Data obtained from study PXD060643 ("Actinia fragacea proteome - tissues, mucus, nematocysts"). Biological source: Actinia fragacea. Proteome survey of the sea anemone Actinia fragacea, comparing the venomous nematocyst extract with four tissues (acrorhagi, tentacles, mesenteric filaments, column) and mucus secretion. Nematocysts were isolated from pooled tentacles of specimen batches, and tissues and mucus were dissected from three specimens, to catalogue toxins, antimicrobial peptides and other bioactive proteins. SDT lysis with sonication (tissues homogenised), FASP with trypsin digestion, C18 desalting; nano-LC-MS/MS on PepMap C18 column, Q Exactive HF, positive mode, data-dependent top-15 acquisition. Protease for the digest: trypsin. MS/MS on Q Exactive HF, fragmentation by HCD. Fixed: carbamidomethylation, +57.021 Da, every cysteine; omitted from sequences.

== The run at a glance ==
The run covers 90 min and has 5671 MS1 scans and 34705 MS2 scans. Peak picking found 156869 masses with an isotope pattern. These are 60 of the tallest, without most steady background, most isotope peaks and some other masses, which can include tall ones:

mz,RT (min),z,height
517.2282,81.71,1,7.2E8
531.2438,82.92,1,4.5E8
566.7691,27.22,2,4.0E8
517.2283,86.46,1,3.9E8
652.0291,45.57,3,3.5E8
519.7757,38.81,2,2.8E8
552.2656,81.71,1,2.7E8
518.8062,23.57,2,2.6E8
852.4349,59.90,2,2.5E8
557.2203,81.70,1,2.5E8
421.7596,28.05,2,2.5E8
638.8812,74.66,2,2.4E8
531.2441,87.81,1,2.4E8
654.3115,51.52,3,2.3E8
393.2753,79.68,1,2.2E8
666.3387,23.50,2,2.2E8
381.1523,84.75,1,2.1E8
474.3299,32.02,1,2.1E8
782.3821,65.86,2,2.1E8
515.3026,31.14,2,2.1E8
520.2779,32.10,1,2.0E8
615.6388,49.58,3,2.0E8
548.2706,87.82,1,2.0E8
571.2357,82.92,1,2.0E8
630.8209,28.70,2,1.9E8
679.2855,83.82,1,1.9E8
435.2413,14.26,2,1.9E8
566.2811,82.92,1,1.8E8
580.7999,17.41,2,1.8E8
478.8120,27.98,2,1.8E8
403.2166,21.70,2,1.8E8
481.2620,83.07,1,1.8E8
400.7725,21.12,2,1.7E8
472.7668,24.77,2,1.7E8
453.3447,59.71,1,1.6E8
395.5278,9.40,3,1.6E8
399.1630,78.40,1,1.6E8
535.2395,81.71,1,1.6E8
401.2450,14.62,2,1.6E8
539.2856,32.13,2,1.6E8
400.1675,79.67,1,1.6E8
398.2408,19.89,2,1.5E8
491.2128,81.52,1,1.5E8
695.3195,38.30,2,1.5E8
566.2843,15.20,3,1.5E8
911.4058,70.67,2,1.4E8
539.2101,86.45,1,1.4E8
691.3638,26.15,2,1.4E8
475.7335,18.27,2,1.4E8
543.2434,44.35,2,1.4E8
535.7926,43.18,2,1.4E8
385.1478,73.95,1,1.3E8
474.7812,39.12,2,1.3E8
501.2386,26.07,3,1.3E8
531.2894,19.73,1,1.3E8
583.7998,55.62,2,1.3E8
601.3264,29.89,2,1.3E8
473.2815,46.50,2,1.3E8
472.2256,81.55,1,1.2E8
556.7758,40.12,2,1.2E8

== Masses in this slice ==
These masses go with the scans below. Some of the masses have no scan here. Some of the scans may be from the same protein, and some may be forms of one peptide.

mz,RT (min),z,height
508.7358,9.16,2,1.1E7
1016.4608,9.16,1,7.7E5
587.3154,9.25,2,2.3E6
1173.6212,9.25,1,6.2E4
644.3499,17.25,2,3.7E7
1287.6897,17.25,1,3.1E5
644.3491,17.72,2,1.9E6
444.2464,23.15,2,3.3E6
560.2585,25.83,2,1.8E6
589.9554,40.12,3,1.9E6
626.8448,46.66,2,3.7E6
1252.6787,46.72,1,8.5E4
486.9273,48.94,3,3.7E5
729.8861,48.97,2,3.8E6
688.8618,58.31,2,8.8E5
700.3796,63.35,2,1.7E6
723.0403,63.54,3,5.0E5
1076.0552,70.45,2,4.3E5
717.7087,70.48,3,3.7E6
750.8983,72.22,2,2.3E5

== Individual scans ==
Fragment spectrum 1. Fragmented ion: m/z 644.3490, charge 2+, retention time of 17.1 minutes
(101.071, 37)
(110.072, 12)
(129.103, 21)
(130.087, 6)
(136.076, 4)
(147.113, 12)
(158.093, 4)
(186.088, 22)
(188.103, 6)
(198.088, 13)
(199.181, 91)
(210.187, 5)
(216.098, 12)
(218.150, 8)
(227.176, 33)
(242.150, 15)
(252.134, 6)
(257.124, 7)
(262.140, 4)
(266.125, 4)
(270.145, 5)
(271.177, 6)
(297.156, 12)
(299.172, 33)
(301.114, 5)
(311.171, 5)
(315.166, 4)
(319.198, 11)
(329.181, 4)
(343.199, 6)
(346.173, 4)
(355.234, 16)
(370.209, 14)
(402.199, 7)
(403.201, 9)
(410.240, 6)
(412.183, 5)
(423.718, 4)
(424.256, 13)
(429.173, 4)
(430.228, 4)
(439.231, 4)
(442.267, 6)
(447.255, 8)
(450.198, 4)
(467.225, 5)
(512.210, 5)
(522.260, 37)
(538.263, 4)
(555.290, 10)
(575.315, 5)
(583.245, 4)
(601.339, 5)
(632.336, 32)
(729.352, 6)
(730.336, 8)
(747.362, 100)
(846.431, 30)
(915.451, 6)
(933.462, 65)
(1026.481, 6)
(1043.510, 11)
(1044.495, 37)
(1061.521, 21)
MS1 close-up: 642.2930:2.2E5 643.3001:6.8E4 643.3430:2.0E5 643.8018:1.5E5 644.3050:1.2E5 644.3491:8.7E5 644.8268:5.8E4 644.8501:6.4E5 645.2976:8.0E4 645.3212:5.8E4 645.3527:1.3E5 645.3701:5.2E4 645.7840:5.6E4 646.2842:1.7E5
Fragment assignments: 101.071: imm. Q, 129.103: y1-H2O, 130.087: y1-NH3, 147.113: y1, 158.093: int(GQ-CO), 186.088: int(GQ), 188.103: int(QS-CO), 198.088: int(QS-H2O), 199.181: a2, 216.098: int(QS), 218.150: y2, 227.176: b2, 242.150: int(IQ), 257.124: int(QQ), 297.156: int(QSV-H2O), 301.114: int(N[+0.9840]GQ), 311.171: int(IQS-H2O), 315.166: int(QSV), 319.198: y3, 329.181: int(IQS), 355.234: b3, 423.718: y8++, 424.256: b4-H2O, 429.173: int(N[+0.9840]GQQ), 430.228: y4-NH3, 442.267: b4, 447.255: y4, 522.260: y10-H2O++, 575.315: y5, 632.336: y6, 729.352: y7-H2O, 730.336: y7-NH3, 747.362: y7, 846.431: y8, 915.451: y9-H2O, 933.462: y9, 1043.510: y10-H2O, 1044.495: y10-NH3, 1061.521: y10
Matches:
1. IIQSVN[+0.9840]GQQTAK	99%
Source protein: Uncharacterized protein LOC116298229 (LOC116298229, A0A6P8I3P0, Actinia tenebrosa)

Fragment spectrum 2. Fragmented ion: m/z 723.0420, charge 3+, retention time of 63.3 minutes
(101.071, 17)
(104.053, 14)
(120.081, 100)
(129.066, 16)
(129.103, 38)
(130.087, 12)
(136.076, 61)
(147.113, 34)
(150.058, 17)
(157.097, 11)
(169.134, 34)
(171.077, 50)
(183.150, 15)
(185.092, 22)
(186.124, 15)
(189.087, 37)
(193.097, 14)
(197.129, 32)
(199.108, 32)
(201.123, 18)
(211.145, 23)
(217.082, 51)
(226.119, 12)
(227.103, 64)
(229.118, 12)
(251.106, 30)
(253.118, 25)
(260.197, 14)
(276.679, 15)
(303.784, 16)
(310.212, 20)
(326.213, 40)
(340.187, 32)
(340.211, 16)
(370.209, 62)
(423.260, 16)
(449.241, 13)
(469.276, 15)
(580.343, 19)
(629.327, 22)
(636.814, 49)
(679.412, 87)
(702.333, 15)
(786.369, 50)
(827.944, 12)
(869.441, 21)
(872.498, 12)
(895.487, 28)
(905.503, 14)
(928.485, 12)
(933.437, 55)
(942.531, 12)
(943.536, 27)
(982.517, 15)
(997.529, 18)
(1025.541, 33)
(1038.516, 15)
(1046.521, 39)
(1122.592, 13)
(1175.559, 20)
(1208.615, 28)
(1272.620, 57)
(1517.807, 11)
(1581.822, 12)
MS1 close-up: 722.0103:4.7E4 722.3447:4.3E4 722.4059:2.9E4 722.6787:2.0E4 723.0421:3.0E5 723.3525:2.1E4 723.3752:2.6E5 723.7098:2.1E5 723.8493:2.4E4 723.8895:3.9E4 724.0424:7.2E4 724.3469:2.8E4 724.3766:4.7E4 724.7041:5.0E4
Fragment assignments: 104.053: imm. M, 120.081: imm. F, 129.103: y1-H2O, 130.087: y1-NH3, 136.076: imm. Y, 147.113: y1, 189.087: a2, 217.082: b2, 260.197: y2, 310.212: int(PIV), 340.187: int(PEL), 370.209: int(PSGK), 423.260: y3, 580.343: int(PSGKPI), 636.814: y10++, 786.369: y6, 869.441: y7-CH4SO, 895.487: b9, 933.437: y7, 982.517: y8-CH4SO, 1046.521: y8, 1175.559: y9, 1208.615: y10-CH4SO, 1272.620: y10, 1581.822: y13
Matches:
1. TDPSGKPIVPELFTM[+15.9949]DYIK	99%
Source protein: Uncharacterized protein LOC116298229 (LOC116298229, A0A6P8I3P0, Actinia tenebrosa)

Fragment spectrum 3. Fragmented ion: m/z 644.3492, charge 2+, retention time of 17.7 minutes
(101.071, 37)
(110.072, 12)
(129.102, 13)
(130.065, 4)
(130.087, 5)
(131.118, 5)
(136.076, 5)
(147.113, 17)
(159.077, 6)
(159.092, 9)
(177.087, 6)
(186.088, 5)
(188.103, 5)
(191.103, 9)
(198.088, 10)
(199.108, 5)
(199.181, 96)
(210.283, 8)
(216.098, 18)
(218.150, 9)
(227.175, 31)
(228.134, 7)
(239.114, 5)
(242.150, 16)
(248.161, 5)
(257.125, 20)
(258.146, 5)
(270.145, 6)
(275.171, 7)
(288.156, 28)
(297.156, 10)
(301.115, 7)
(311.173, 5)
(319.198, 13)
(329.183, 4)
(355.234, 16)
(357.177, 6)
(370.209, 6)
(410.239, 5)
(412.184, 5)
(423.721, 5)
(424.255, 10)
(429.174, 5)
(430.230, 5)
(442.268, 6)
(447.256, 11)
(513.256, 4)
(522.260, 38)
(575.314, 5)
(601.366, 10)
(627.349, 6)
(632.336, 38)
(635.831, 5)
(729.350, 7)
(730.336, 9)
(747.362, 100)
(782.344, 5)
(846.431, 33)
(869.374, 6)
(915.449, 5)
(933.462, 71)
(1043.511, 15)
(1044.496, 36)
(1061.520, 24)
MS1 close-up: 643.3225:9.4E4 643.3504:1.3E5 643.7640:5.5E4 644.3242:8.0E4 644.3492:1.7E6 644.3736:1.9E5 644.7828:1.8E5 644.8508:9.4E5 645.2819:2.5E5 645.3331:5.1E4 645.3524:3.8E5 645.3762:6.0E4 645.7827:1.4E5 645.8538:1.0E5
The same precursor as scan 1. Shared peaks include scan 1's y4, y5, y6, y7, y8, y8++, y9 and y10.
Fragment assignments: 101.071: imm. Q, 129.102: y1-H2O, 130.087: y1-NH3, 147.113: y1, 186.088: int(GQ), 188.103: int(QS-CO), 198.088: int(QS-H2O), 199.181: a2, 216.098: int(QS), 218.150: y2, 227.175: b2, 242.150: int(IQ), 257.125: int(QQ), 301.115: int(N[+0.9840]GQ), 311.173: int(IQS-H2O), 319.198: y3, 329.183: int(IQS), 355.234: b3, 423.721: y8++, 424.255: b4-H2O, 429.174: int(N[+0.9840]GQQ), 430.230: y4-NH3, 442.268: b4, 447.256: y4, 522.260: y10-H2O++, 575.314: y5, 632.336: y6, 635.831: precursor-NH3++, 729.350: y7-H2O, 730.336: y7-NH3, 747.362: y7, 846.431: y8, 915.449: y9-H2O, 933.462: y9, 1043.511: y10-H2O, 1044.496: y10-NH3, 1061.520: y10
Matches:
1. IIQSVN[+0.9840]GQQTAK	99%
Source protein: Uncharacterized protein LOC116298229 (LOC116298229, A0A6P8I3P0, Actinia tenebrosa)

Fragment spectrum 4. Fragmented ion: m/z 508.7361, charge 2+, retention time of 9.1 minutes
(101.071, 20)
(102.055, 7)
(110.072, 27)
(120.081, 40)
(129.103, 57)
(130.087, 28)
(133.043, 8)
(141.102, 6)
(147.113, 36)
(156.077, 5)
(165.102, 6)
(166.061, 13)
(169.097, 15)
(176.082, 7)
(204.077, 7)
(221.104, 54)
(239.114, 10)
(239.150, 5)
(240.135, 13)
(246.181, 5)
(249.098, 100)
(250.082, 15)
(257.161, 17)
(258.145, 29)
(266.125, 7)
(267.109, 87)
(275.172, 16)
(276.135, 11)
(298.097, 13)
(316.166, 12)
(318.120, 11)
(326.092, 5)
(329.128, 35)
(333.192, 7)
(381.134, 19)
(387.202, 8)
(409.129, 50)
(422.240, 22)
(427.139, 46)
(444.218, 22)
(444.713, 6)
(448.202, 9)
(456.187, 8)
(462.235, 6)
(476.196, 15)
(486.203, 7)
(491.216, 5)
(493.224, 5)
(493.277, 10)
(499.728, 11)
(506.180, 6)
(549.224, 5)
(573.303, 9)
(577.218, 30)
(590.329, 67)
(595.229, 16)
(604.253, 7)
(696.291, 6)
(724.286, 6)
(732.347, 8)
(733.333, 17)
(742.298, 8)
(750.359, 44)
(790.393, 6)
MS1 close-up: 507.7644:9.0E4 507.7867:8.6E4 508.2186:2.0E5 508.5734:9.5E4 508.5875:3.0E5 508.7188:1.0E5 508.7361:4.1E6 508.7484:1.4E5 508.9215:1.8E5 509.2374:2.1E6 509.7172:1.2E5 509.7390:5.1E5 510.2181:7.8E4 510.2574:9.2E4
Fragment assignments: 101.071: imm. Q, 102.055: a1, 110.072: imm. H, 120.081: imm. F, 129.103: y1-H2O, 130.087: y1-NH3, 133.043: imm. C(cam), 141.102: int(PA-CO), 147.113: y1, 169.097: int(PA), 239.114: a2, 249.098: b2-H2O, 257.161: y2-H2O, 258.145: y2-NH3, 267.109: b2, 275.172: y2, 276.135: int(FQ), 298.097: int(HC), 316.166: int(PAF), 329.128: int(CPA), 409.129: b3-H2O, 422.240: y3, 427.139: b3, 444.218: y7++, 476.196: int(CPAF), 493.277: y4, 499.728: precursor-H2O++, 506.180: b4-H2O, 573.303: y5-NH3, 577.218: b5-H2O, 590.329: y5, 595.229: b5, 724.286: b6-H2O, 733.333: y6-NH3, 742.298: b6, 750.359: y6
Matches:
1. EHCPAFQK	99%
Source protein: Uncharacterized protein LOC116298229 (LOC116298229, A0A6P8I3P0, Actinia tenebrosa)

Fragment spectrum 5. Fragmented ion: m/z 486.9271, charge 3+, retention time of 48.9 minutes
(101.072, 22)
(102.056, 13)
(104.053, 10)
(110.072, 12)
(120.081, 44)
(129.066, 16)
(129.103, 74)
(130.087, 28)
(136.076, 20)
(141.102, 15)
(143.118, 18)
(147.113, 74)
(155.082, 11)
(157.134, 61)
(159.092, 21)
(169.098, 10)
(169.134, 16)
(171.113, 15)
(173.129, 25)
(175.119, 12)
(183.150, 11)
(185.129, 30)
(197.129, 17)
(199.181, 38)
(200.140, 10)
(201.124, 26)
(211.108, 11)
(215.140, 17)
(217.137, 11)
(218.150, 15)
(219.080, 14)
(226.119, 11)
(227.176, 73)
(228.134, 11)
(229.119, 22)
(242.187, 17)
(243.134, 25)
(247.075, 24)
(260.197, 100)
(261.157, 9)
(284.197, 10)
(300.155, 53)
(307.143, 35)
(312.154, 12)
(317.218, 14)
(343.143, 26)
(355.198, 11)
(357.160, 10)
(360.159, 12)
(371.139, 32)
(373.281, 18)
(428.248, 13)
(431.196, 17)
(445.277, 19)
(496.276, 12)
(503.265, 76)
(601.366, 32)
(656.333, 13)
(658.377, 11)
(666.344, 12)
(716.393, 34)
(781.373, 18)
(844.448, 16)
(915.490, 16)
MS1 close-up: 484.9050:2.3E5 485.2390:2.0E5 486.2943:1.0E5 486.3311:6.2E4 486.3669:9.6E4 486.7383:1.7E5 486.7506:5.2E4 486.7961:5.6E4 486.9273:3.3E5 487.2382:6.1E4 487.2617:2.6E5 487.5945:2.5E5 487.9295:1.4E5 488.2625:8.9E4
Fragment assignments: 101.072: imm. Q, 104.053: imm. M, 129.103: y1-H2O, 130.087: y1-NH3, 147.113: y1, 157.134: a2, 185.129: b2, 200.140: y2-H2O, 201.124: y2-NH3, 218.150: y2, 300.155: b3, 317.218: y3, 360.159: int(LDM), 428.248: y4-NH3, 431.196: b4, 445.277: y4, 601.366: y6, 716.393: y7, 844.448: y9, 915.490: y10
Matches:
1. ALDMIAGAN[+0.9840]GVQVAK	99%
Source protein: Uncharacterized protein LOC116298229 (LOC116298229, A0A6P8I3P0, Actinia tenebrosa)

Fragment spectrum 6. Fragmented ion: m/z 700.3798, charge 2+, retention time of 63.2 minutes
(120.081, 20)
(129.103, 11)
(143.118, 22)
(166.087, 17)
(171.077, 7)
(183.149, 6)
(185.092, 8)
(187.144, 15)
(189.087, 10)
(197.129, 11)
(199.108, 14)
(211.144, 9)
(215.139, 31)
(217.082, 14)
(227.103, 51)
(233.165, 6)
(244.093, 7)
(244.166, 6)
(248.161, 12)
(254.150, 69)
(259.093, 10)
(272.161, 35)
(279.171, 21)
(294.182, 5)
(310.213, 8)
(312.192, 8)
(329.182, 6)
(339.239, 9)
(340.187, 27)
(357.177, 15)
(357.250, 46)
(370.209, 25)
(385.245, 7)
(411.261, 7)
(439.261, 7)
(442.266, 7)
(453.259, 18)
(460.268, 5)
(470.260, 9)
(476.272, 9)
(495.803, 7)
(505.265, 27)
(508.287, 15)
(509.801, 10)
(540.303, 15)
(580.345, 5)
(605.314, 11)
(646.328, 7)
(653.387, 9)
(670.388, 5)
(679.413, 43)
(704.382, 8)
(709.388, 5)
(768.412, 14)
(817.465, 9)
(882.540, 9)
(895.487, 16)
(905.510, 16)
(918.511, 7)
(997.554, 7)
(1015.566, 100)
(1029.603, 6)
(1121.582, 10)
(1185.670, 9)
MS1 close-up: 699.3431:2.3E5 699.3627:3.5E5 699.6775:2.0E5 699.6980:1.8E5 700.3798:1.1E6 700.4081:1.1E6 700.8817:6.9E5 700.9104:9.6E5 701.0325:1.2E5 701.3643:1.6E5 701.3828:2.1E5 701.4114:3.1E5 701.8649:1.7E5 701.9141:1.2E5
Relative to scan 2, the neutral mass is about 767.36 Da lighter. Recurring here: scan 2's b2 and b9. Shifted by that mass: scan 2's y8 to 279.171 (y2 here), y10 to 505.265 (y4 here).
Fragment assignments: 120.081: imm. F, 166.087: y1, 189.087: a2, 217.082: b2, 279.171: y2, 505.265: y4, 895.487: b9, 1121.582: b11
Matches:
1. TDPSGKPIVPELF	60%
Source protein: Uncharacterized protein LOC116298229 (LOC116298229, A0A6P8I3P0, Actinia tenebrosa), if the peptide is right

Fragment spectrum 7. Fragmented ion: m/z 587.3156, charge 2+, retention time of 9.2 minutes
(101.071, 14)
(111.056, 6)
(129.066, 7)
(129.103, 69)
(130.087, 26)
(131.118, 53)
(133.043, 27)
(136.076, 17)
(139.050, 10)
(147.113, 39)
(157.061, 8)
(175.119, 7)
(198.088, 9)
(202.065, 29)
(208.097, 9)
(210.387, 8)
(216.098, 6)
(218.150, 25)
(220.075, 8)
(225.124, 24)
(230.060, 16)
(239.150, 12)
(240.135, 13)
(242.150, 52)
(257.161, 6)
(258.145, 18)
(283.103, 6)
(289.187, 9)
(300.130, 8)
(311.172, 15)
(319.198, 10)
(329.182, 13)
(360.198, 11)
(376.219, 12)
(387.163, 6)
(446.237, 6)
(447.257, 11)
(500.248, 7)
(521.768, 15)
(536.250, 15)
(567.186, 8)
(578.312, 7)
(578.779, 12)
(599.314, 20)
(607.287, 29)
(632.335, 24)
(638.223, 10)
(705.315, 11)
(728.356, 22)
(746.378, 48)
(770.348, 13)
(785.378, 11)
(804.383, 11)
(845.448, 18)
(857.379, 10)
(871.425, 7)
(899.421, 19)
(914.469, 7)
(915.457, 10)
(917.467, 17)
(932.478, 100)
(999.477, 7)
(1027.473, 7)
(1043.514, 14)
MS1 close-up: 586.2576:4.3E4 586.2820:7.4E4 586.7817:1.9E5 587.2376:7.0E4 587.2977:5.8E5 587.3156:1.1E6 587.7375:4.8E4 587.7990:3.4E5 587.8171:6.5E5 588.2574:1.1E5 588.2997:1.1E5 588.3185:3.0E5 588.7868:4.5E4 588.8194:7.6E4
Compared with scan 1, this peptide measures about 114.07 Da lighter. Shared peaks include scan 1's y1, y2, y3, y4 and y6.
Fragment assignments: 101.071: imm. Q, 129.103: y1-H2O, 130.087: y1-NH3, 147.113: y1, 198.088: int(QS-H2O), 216.098: int(QS), 218.150: y2, 225.124: b2-NH3, 242.150: b2, 300.130: int(NGQ), 311.172: b3-H2O, 319.198: y3, 329.182: b3, 447.257: y4, 521.768: y10-H2O++, 578.312: precursor-H2O++, 599.314: b6, 632.335: y6, 746.378: y7, 845.448: y8, 914.469: y9-H2O, 915.457: y9-NH3, 932.478: y9, 1043.514: y10-NH3
Matches:
1. IQSVNGQQTAK	99%
Source protein: Uncharacterized protein LOC116298229 (LOC116298229, A0A6P8I3P0, Actinia tenebrosa)

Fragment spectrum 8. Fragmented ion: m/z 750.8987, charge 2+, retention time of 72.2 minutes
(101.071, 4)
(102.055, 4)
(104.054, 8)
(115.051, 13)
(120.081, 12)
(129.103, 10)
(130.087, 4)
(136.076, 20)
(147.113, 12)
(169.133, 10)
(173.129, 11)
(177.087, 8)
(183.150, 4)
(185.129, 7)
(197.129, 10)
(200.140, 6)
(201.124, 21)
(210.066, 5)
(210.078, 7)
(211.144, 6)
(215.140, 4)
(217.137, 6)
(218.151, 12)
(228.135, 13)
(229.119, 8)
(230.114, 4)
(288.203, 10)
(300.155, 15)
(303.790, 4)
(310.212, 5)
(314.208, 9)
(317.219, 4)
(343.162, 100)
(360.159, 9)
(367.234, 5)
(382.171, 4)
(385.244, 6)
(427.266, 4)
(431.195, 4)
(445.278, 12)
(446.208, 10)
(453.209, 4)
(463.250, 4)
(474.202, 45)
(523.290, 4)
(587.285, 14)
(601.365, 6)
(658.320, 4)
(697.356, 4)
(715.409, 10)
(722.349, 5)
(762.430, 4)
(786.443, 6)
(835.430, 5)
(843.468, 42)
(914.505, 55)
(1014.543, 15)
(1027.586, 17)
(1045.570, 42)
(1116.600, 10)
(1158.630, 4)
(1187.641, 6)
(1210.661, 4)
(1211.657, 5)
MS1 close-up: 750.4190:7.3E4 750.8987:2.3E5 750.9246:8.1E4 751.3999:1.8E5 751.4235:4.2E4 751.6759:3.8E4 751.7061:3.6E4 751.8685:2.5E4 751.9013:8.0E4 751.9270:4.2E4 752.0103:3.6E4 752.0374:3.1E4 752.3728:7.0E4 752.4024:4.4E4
Against scan 5, the neutral mass is about 42.02 Da heavier. Shared peaks include that scan's y1, y2, y3, y4 and y6.
Fragment assignments: 101.071: imm. Q, 104.054: imm. M, 115.051: b1, 129.103: y1-H2O, 130.087: y1-NH3, 147.113: y1, 185.129: int(IA), 200.140: a2, 201.124: y2-NH3, 218.151: y2, 228.135: b2, 229.119: int(LD), 317.219: y3, 343.162: b3, 360.159: int(LDM), 427.266: y4-H2O, 431.195: int(DMIA), 445.278: y4, 446.208: a4, 474.202: b4, 587.285: b5, 601.365: y6, 658.320: b6, 715.409: y7, 786.443: y8, 843.468: y9, 914.505: y10, 1027.586: y11, 1158.630: y12
Matches:
1. [+43.0058]-ALDMIAGANGVQVAK	90%
Source protein: Uncharacterized protein LOC116298229 (LOC116298229, A0A6P8I3P0, Actinia tenebrosa)

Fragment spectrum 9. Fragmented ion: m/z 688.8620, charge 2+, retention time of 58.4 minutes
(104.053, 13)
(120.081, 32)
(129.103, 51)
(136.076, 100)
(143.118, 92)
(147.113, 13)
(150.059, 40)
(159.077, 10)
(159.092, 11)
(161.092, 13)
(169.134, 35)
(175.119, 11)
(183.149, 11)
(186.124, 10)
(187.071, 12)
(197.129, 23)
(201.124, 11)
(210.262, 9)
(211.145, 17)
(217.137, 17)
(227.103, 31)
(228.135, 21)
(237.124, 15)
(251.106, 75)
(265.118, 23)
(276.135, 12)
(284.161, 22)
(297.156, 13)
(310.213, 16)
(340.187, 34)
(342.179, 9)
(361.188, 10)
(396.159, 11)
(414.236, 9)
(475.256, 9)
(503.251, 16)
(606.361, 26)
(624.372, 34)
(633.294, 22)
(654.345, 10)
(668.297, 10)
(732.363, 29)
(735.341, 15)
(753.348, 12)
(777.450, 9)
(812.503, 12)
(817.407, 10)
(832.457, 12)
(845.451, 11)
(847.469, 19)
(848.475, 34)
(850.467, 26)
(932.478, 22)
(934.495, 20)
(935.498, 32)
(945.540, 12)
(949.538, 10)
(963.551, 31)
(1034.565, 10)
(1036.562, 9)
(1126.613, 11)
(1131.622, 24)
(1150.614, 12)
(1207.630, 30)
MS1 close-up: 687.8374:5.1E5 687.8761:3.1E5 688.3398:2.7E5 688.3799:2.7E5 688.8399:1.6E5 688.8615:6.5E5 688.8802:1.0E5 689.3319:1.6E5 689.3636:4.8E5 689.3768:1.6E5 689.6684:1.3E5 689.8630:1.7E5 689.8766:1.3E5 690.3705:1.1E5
Fragment assignments: 104.053: imm. M, 136.076: imm. Y, 150.059: y1, 159.077: a2, 187.071: b2, 251.106: y2, 297.156: b3-H2O, 310.213: int(PIV), 340.187: int(PEL), 396.159: y3-H2O, 503.251: int(PELY), 606.361: b6-H2O, 624.372: b6, 735.341: y6-H2O, 753.348: y6, 832.457: b8-H2O, 850.467: b8, 945.540: b9-H2O, 963.551: b9, 1126.613: b10
Matches:
1. EGKPIVPELYTM	99%
Source protein: Uncharacterized protein LOC116298229 (LOC116298229, A0A6P8I3P0, Actinia tenebrosa)

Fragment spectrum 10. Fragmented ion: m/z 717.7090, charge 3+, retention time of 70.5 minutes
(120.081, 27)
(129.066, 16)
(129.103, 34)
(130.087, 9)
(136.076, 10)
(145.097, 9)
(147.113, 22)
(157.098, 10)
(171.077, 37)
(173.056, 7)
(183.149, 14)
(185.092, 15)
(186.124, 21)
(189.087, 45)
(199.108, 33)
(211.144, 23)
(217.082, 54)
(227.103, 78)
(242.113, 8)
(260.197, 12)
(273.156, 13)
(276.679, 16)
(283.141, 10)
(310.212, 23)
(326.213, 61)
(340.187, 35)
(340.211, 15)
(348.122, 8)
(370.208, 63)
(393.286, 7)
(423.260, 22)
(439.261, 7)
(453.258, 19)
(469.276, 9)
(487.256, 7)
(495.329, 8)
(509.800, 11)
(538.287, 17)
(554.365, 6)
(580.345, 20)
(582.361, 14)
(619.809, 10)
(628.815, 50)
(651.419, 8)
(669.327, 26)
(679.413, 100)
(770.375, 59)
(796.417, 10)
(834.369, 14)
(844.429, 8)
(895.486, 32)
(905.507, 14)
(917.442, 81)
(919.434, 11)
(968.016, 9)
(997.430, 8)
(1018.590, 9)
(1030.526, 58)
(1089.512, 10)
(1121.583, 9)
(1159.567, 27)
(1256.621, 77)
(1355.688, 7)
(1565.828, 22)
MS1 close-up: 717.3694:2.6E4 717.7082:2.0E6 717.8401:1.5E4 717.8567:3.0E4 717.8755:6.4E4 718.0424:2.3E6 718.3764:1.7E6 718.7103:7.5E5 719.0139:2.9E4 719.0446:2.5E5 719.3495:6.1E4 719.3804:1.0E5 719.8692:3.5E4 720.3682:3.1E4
Relative to scan 2, the neutral mass is about 16.00 Da lighter. The peaks in common include that scan's b2, b9, y1, y2 and y3. Shifted by that mass: scan 2's y6 to 770.375, y7 to 917.442, y8 to 1030.526, y9 to 1159.567, y10 to 1256.621.
Fragment assignments: 120.081: imm. F, 129.103: y1-H2O, 130.087: y1-NH3, 136.076: imm. Y, 147.113: y1, 157.098: int(PS-CO), 183.149: int(PI-CO), 185.092: int(PS), 186.124: int(GK), 189.087: a2, 199.108: int(PE-CO), 211.144: int(PI), 217.082: b2, 227.103: int(PE), 242.113: int(PSG), 260.197: y2, 273.156: int(SGK), 310.212: int(PIV), 340.187: int(PEL), 348.122: int(TMD), 370.208: int(PSGK), 423.260: y3, 487.256: int(PELF), 538.287: y4, 580.345: int(PSGKPI), 619.809: y10-H2O++, 628.815: y10++, 669.327: y5, 770.375: y6, 796.417: b8, 895.486: b9, 917.442: y7, 968.016: y17++, 1030.526: y8, 1121.583: b11, 1159.567: y9, 1256.621: y10, 1355.688: y11, 1565.828: y13
Matches:
1. TDPSGKPIVPELFTMDYIK	99%
Source protein: Uncharacterized protein LOC116298229 (LOC116298229, A0A6P8I3P0, Actinia tenebrosa)

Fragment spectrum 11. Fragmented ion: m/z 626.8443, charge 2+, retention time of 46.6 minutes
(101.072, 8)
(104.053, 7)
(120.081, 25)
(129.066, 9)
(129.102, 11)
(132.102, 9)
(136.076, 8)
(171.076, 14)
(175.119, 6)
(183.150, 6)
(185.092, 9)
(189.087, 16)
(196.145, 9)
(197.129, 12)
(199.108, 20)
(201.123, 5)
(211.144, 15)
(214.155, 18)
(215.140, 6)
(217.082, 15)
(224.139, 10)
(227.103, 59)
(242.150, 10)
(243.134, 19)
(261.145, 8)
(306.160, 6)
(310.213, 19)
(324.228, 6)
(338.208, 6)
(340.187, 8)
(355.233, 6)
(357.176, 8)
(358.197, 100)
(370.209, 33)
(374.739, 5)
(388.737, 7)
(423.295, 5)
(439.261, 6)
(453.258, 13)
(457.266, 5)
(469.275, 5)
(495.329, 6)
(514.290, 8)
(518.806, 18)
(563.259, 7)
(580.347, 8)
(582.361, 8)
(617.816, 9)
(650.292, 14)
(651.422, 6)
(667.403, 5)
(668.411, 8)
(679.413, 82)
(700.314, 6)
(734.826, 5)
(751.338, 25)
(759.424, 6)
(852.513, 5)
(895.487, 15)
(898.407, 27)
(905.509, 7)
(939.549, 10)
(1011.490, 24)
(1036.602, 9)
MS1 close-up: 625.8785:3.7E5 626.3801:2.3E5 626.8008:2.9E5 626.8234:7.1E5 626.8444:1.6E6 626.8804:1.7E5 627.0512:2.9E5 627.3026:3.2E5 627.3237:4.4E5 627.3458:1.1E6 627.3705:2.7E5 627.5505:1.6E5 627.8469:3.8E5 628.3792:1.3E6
Against scan 10, this peptide measures about 898.43 Da lighter. The peaks in common include scan 10's b2 and b9. Shifted by that mass, divided by the ion's charge: that scan's y10 to 358.197 (y3 here), y11 to 457.266 (y4 here), y13 to 667.403 (y6 here), y17++ to 518.806 (y10++ here).
Fragment assignments: 132.102: y1, 189.087: a2, 217.082: b2, 243.134: y2-H2O, 261.145: y2, 310.213: int(PIV), 340.187: y3-H2O, 358.197: y3, 370.209: int(PSGK), 457.266: y4, 518.806: y10++, 580.347: int(PSGKPI), 667.403: y6, 852.513: y8, 895.487: b9, 939.549: y9, 1036.602: y10
Matches:
1. TDPSGKPIVPEL	99%
Source protein: Uncharacterized protein LOC116298229 (LOC116298229, A0A6P8I3P0, Actinia tenebrosa)

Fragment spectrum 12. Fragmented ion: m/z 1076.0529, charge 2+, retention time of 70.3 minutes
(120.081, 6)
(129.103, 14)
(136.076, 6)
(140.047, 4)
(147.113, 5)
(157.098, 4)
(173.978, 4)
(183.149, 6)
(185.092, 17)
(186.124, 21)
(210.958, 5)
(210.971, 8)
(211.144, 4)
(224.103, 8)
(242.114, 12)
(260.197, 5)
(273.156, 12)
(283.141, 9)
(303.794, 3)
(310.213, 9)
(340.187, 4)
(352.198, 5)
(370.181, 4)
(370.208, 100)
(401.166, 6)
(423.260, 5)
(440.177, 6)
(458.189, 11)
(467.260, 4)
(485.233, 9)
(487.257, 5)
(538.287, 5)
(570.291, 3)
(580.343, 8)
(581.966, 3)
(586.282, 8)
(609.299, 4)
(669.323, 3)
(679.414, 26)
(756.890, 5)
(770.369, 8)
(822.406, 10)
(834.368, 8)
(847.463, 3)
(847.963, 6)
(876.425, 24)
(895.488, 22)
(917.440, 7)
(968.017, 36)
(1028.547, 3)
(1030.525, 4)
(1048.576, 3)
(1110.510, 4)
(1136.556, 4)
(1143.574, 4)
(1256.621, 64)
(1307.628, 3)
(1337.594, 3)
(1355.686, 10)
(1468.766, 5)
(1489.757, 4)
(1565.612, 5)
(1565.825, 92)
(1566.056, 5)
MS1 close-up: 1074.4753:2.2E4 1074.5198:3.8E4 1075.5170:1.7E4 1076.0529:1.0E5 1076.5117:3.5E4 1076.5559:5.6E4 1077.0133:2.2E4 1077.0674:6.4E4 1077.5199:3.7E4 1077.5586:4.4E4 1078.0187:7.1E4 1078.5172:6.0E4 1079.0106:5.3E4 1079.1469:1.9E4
Same neutral mass as scan 10, at another charge and at about the same time. The peaks in common include scan 10's y5, y6, y7, y8, y10, y11, y13 and y17++.
Fragment assignments: 120.081: imm. F, 129.103: y1-H2O, 136.076: imm. Y, 147.113: y1, 157.098: int(PS-CO), 183.149: int(PI-CO), 185.092: int(PS), 186.124: int(GK), 211.144: int(PI), 224.103: int(PSG-H2O), 242.114: int(PSG), 260.197: y2, 273.156: int(SGK), 310.213: int(PIV), 340.187: int(PEL), 370.208: int(PSGK), 401.166: b4, 423.260: y3, 440.177: b5-H2O, 458.189: b5, 467.260: int(PSGKP), 487.257: int(PELF), 538.287: y4, 580.343: int(PSGKPI), 586.282: b6, 669.323: y5, 770.369: y6, 847.463: y14++, 847.963: y14++ 13C, 895.488: b9, 917.440: y7, 968.017: y17++, 1030.525: y8, 1256.621: y10, 1355.686: y11, 1468.766: y12, 1565.825: y13
Matches:
1. TDPSGKPIVPELFTMDYIK	90%
Source protein: Uncharacterized protein LOC116298229 (LOC116298229, A0A6P8I3P0, Actinia tenebrosa)

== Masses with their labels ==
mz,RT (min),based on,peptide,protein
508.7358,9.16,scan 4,EHCPAFQK,Uncharacterized protein LOC116298229 (A0A6P8I3P0)
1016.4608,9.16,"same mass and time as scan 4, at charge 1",EHCPAFQK,Uncharacterized protein LOC116298229 (A0A6P8I3P0)
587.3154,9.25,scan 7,IQSVNGQQTAK,Uncharacterized protein LOC116298229 (A0A6P8I3P0)
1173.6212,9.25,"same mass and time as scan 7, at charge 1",IQSVNGQQTAK,Uncharacterized protein LOC116298229 (A0A6P8I3P0)
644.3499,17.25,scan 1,IIQSVN[+0.9840]GQQTAK,Uncharacterized protein LOC116298229 (A0A6P8I3P0)
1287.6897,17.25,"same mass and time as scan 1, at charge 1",IIQSVN[+0.9840]GQQTAK,Uncharacterized protein LOC116298229 (A0A6P8I3P0)
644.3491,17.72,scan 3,IIQSVN[+0.9840]GQQTAK,Uncharacterized protein LOC116298229 (A0A6P8I3P0)
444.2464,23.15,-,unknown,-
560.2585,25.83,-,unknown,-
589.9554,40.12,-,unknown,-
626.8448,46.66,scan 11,TDPSGKPIVPEL,Uncharacterized protein LOC116298229 (A0A6P8I3P0)
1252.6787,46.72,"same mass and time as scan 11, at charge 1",TDPSGKPIVPEL,Uncharacterized protein LOC116298229 (A0A6P8I3P0)
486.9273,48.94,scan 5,ALDMIAGAN[+0.9840]GVQVAK,Uncharacterized protein LOC116298229 (A0A6P8I3P0)
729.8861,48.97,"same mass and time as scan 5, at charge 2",ALDMIAGAN[+0.9840]GVQVAK,Uncharacterized protein LOC116298229 (A0A6P8I3P0)
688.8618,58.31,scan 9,EGKPIVPELYTM,Uncharacterized protein LOC116298229 (A0A6P8I3P0)
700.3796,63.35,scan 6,TDPSGKPIVPELF (uncertain),"Uncharacterized protein LOC116298229 (A0A6P8I3P0), if the peptide is right"
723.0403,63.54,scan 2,TDPSGKPIVPELFTM[+15.9949]DYIK,Uncharacterized protein LOC116298229 (A0A6P8I3P0)
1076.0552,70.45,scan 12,TDPSGKPIVPELFTMDYIK,Uncharacterized protein LOC116298229 (A0A6P8I3P0)
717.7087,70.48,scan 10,TDPSGKPIVPELFTMDYIK,Uncharacterized protein LOC116298229 (A0A6P8I3P0)
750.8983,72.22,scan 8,[+43.0058]-ALDMIAGANGVQVAK,Uncharacterized protein LOC116298229 (A0A6P8I3P0)

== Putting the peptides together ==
- Scans 1, 2, 3, 4, 5, 7, 8, 9, 10, 11 and 12: 7 peptides of Uncharacterized protein LOC116298229 (LOC116298229, A0A6P8I3P0, Actinia tenebrosa). These scans cover residues 35-49, 64-90, 149-160 and 178-189 of its 405 residues. Scan 6 may belong here too.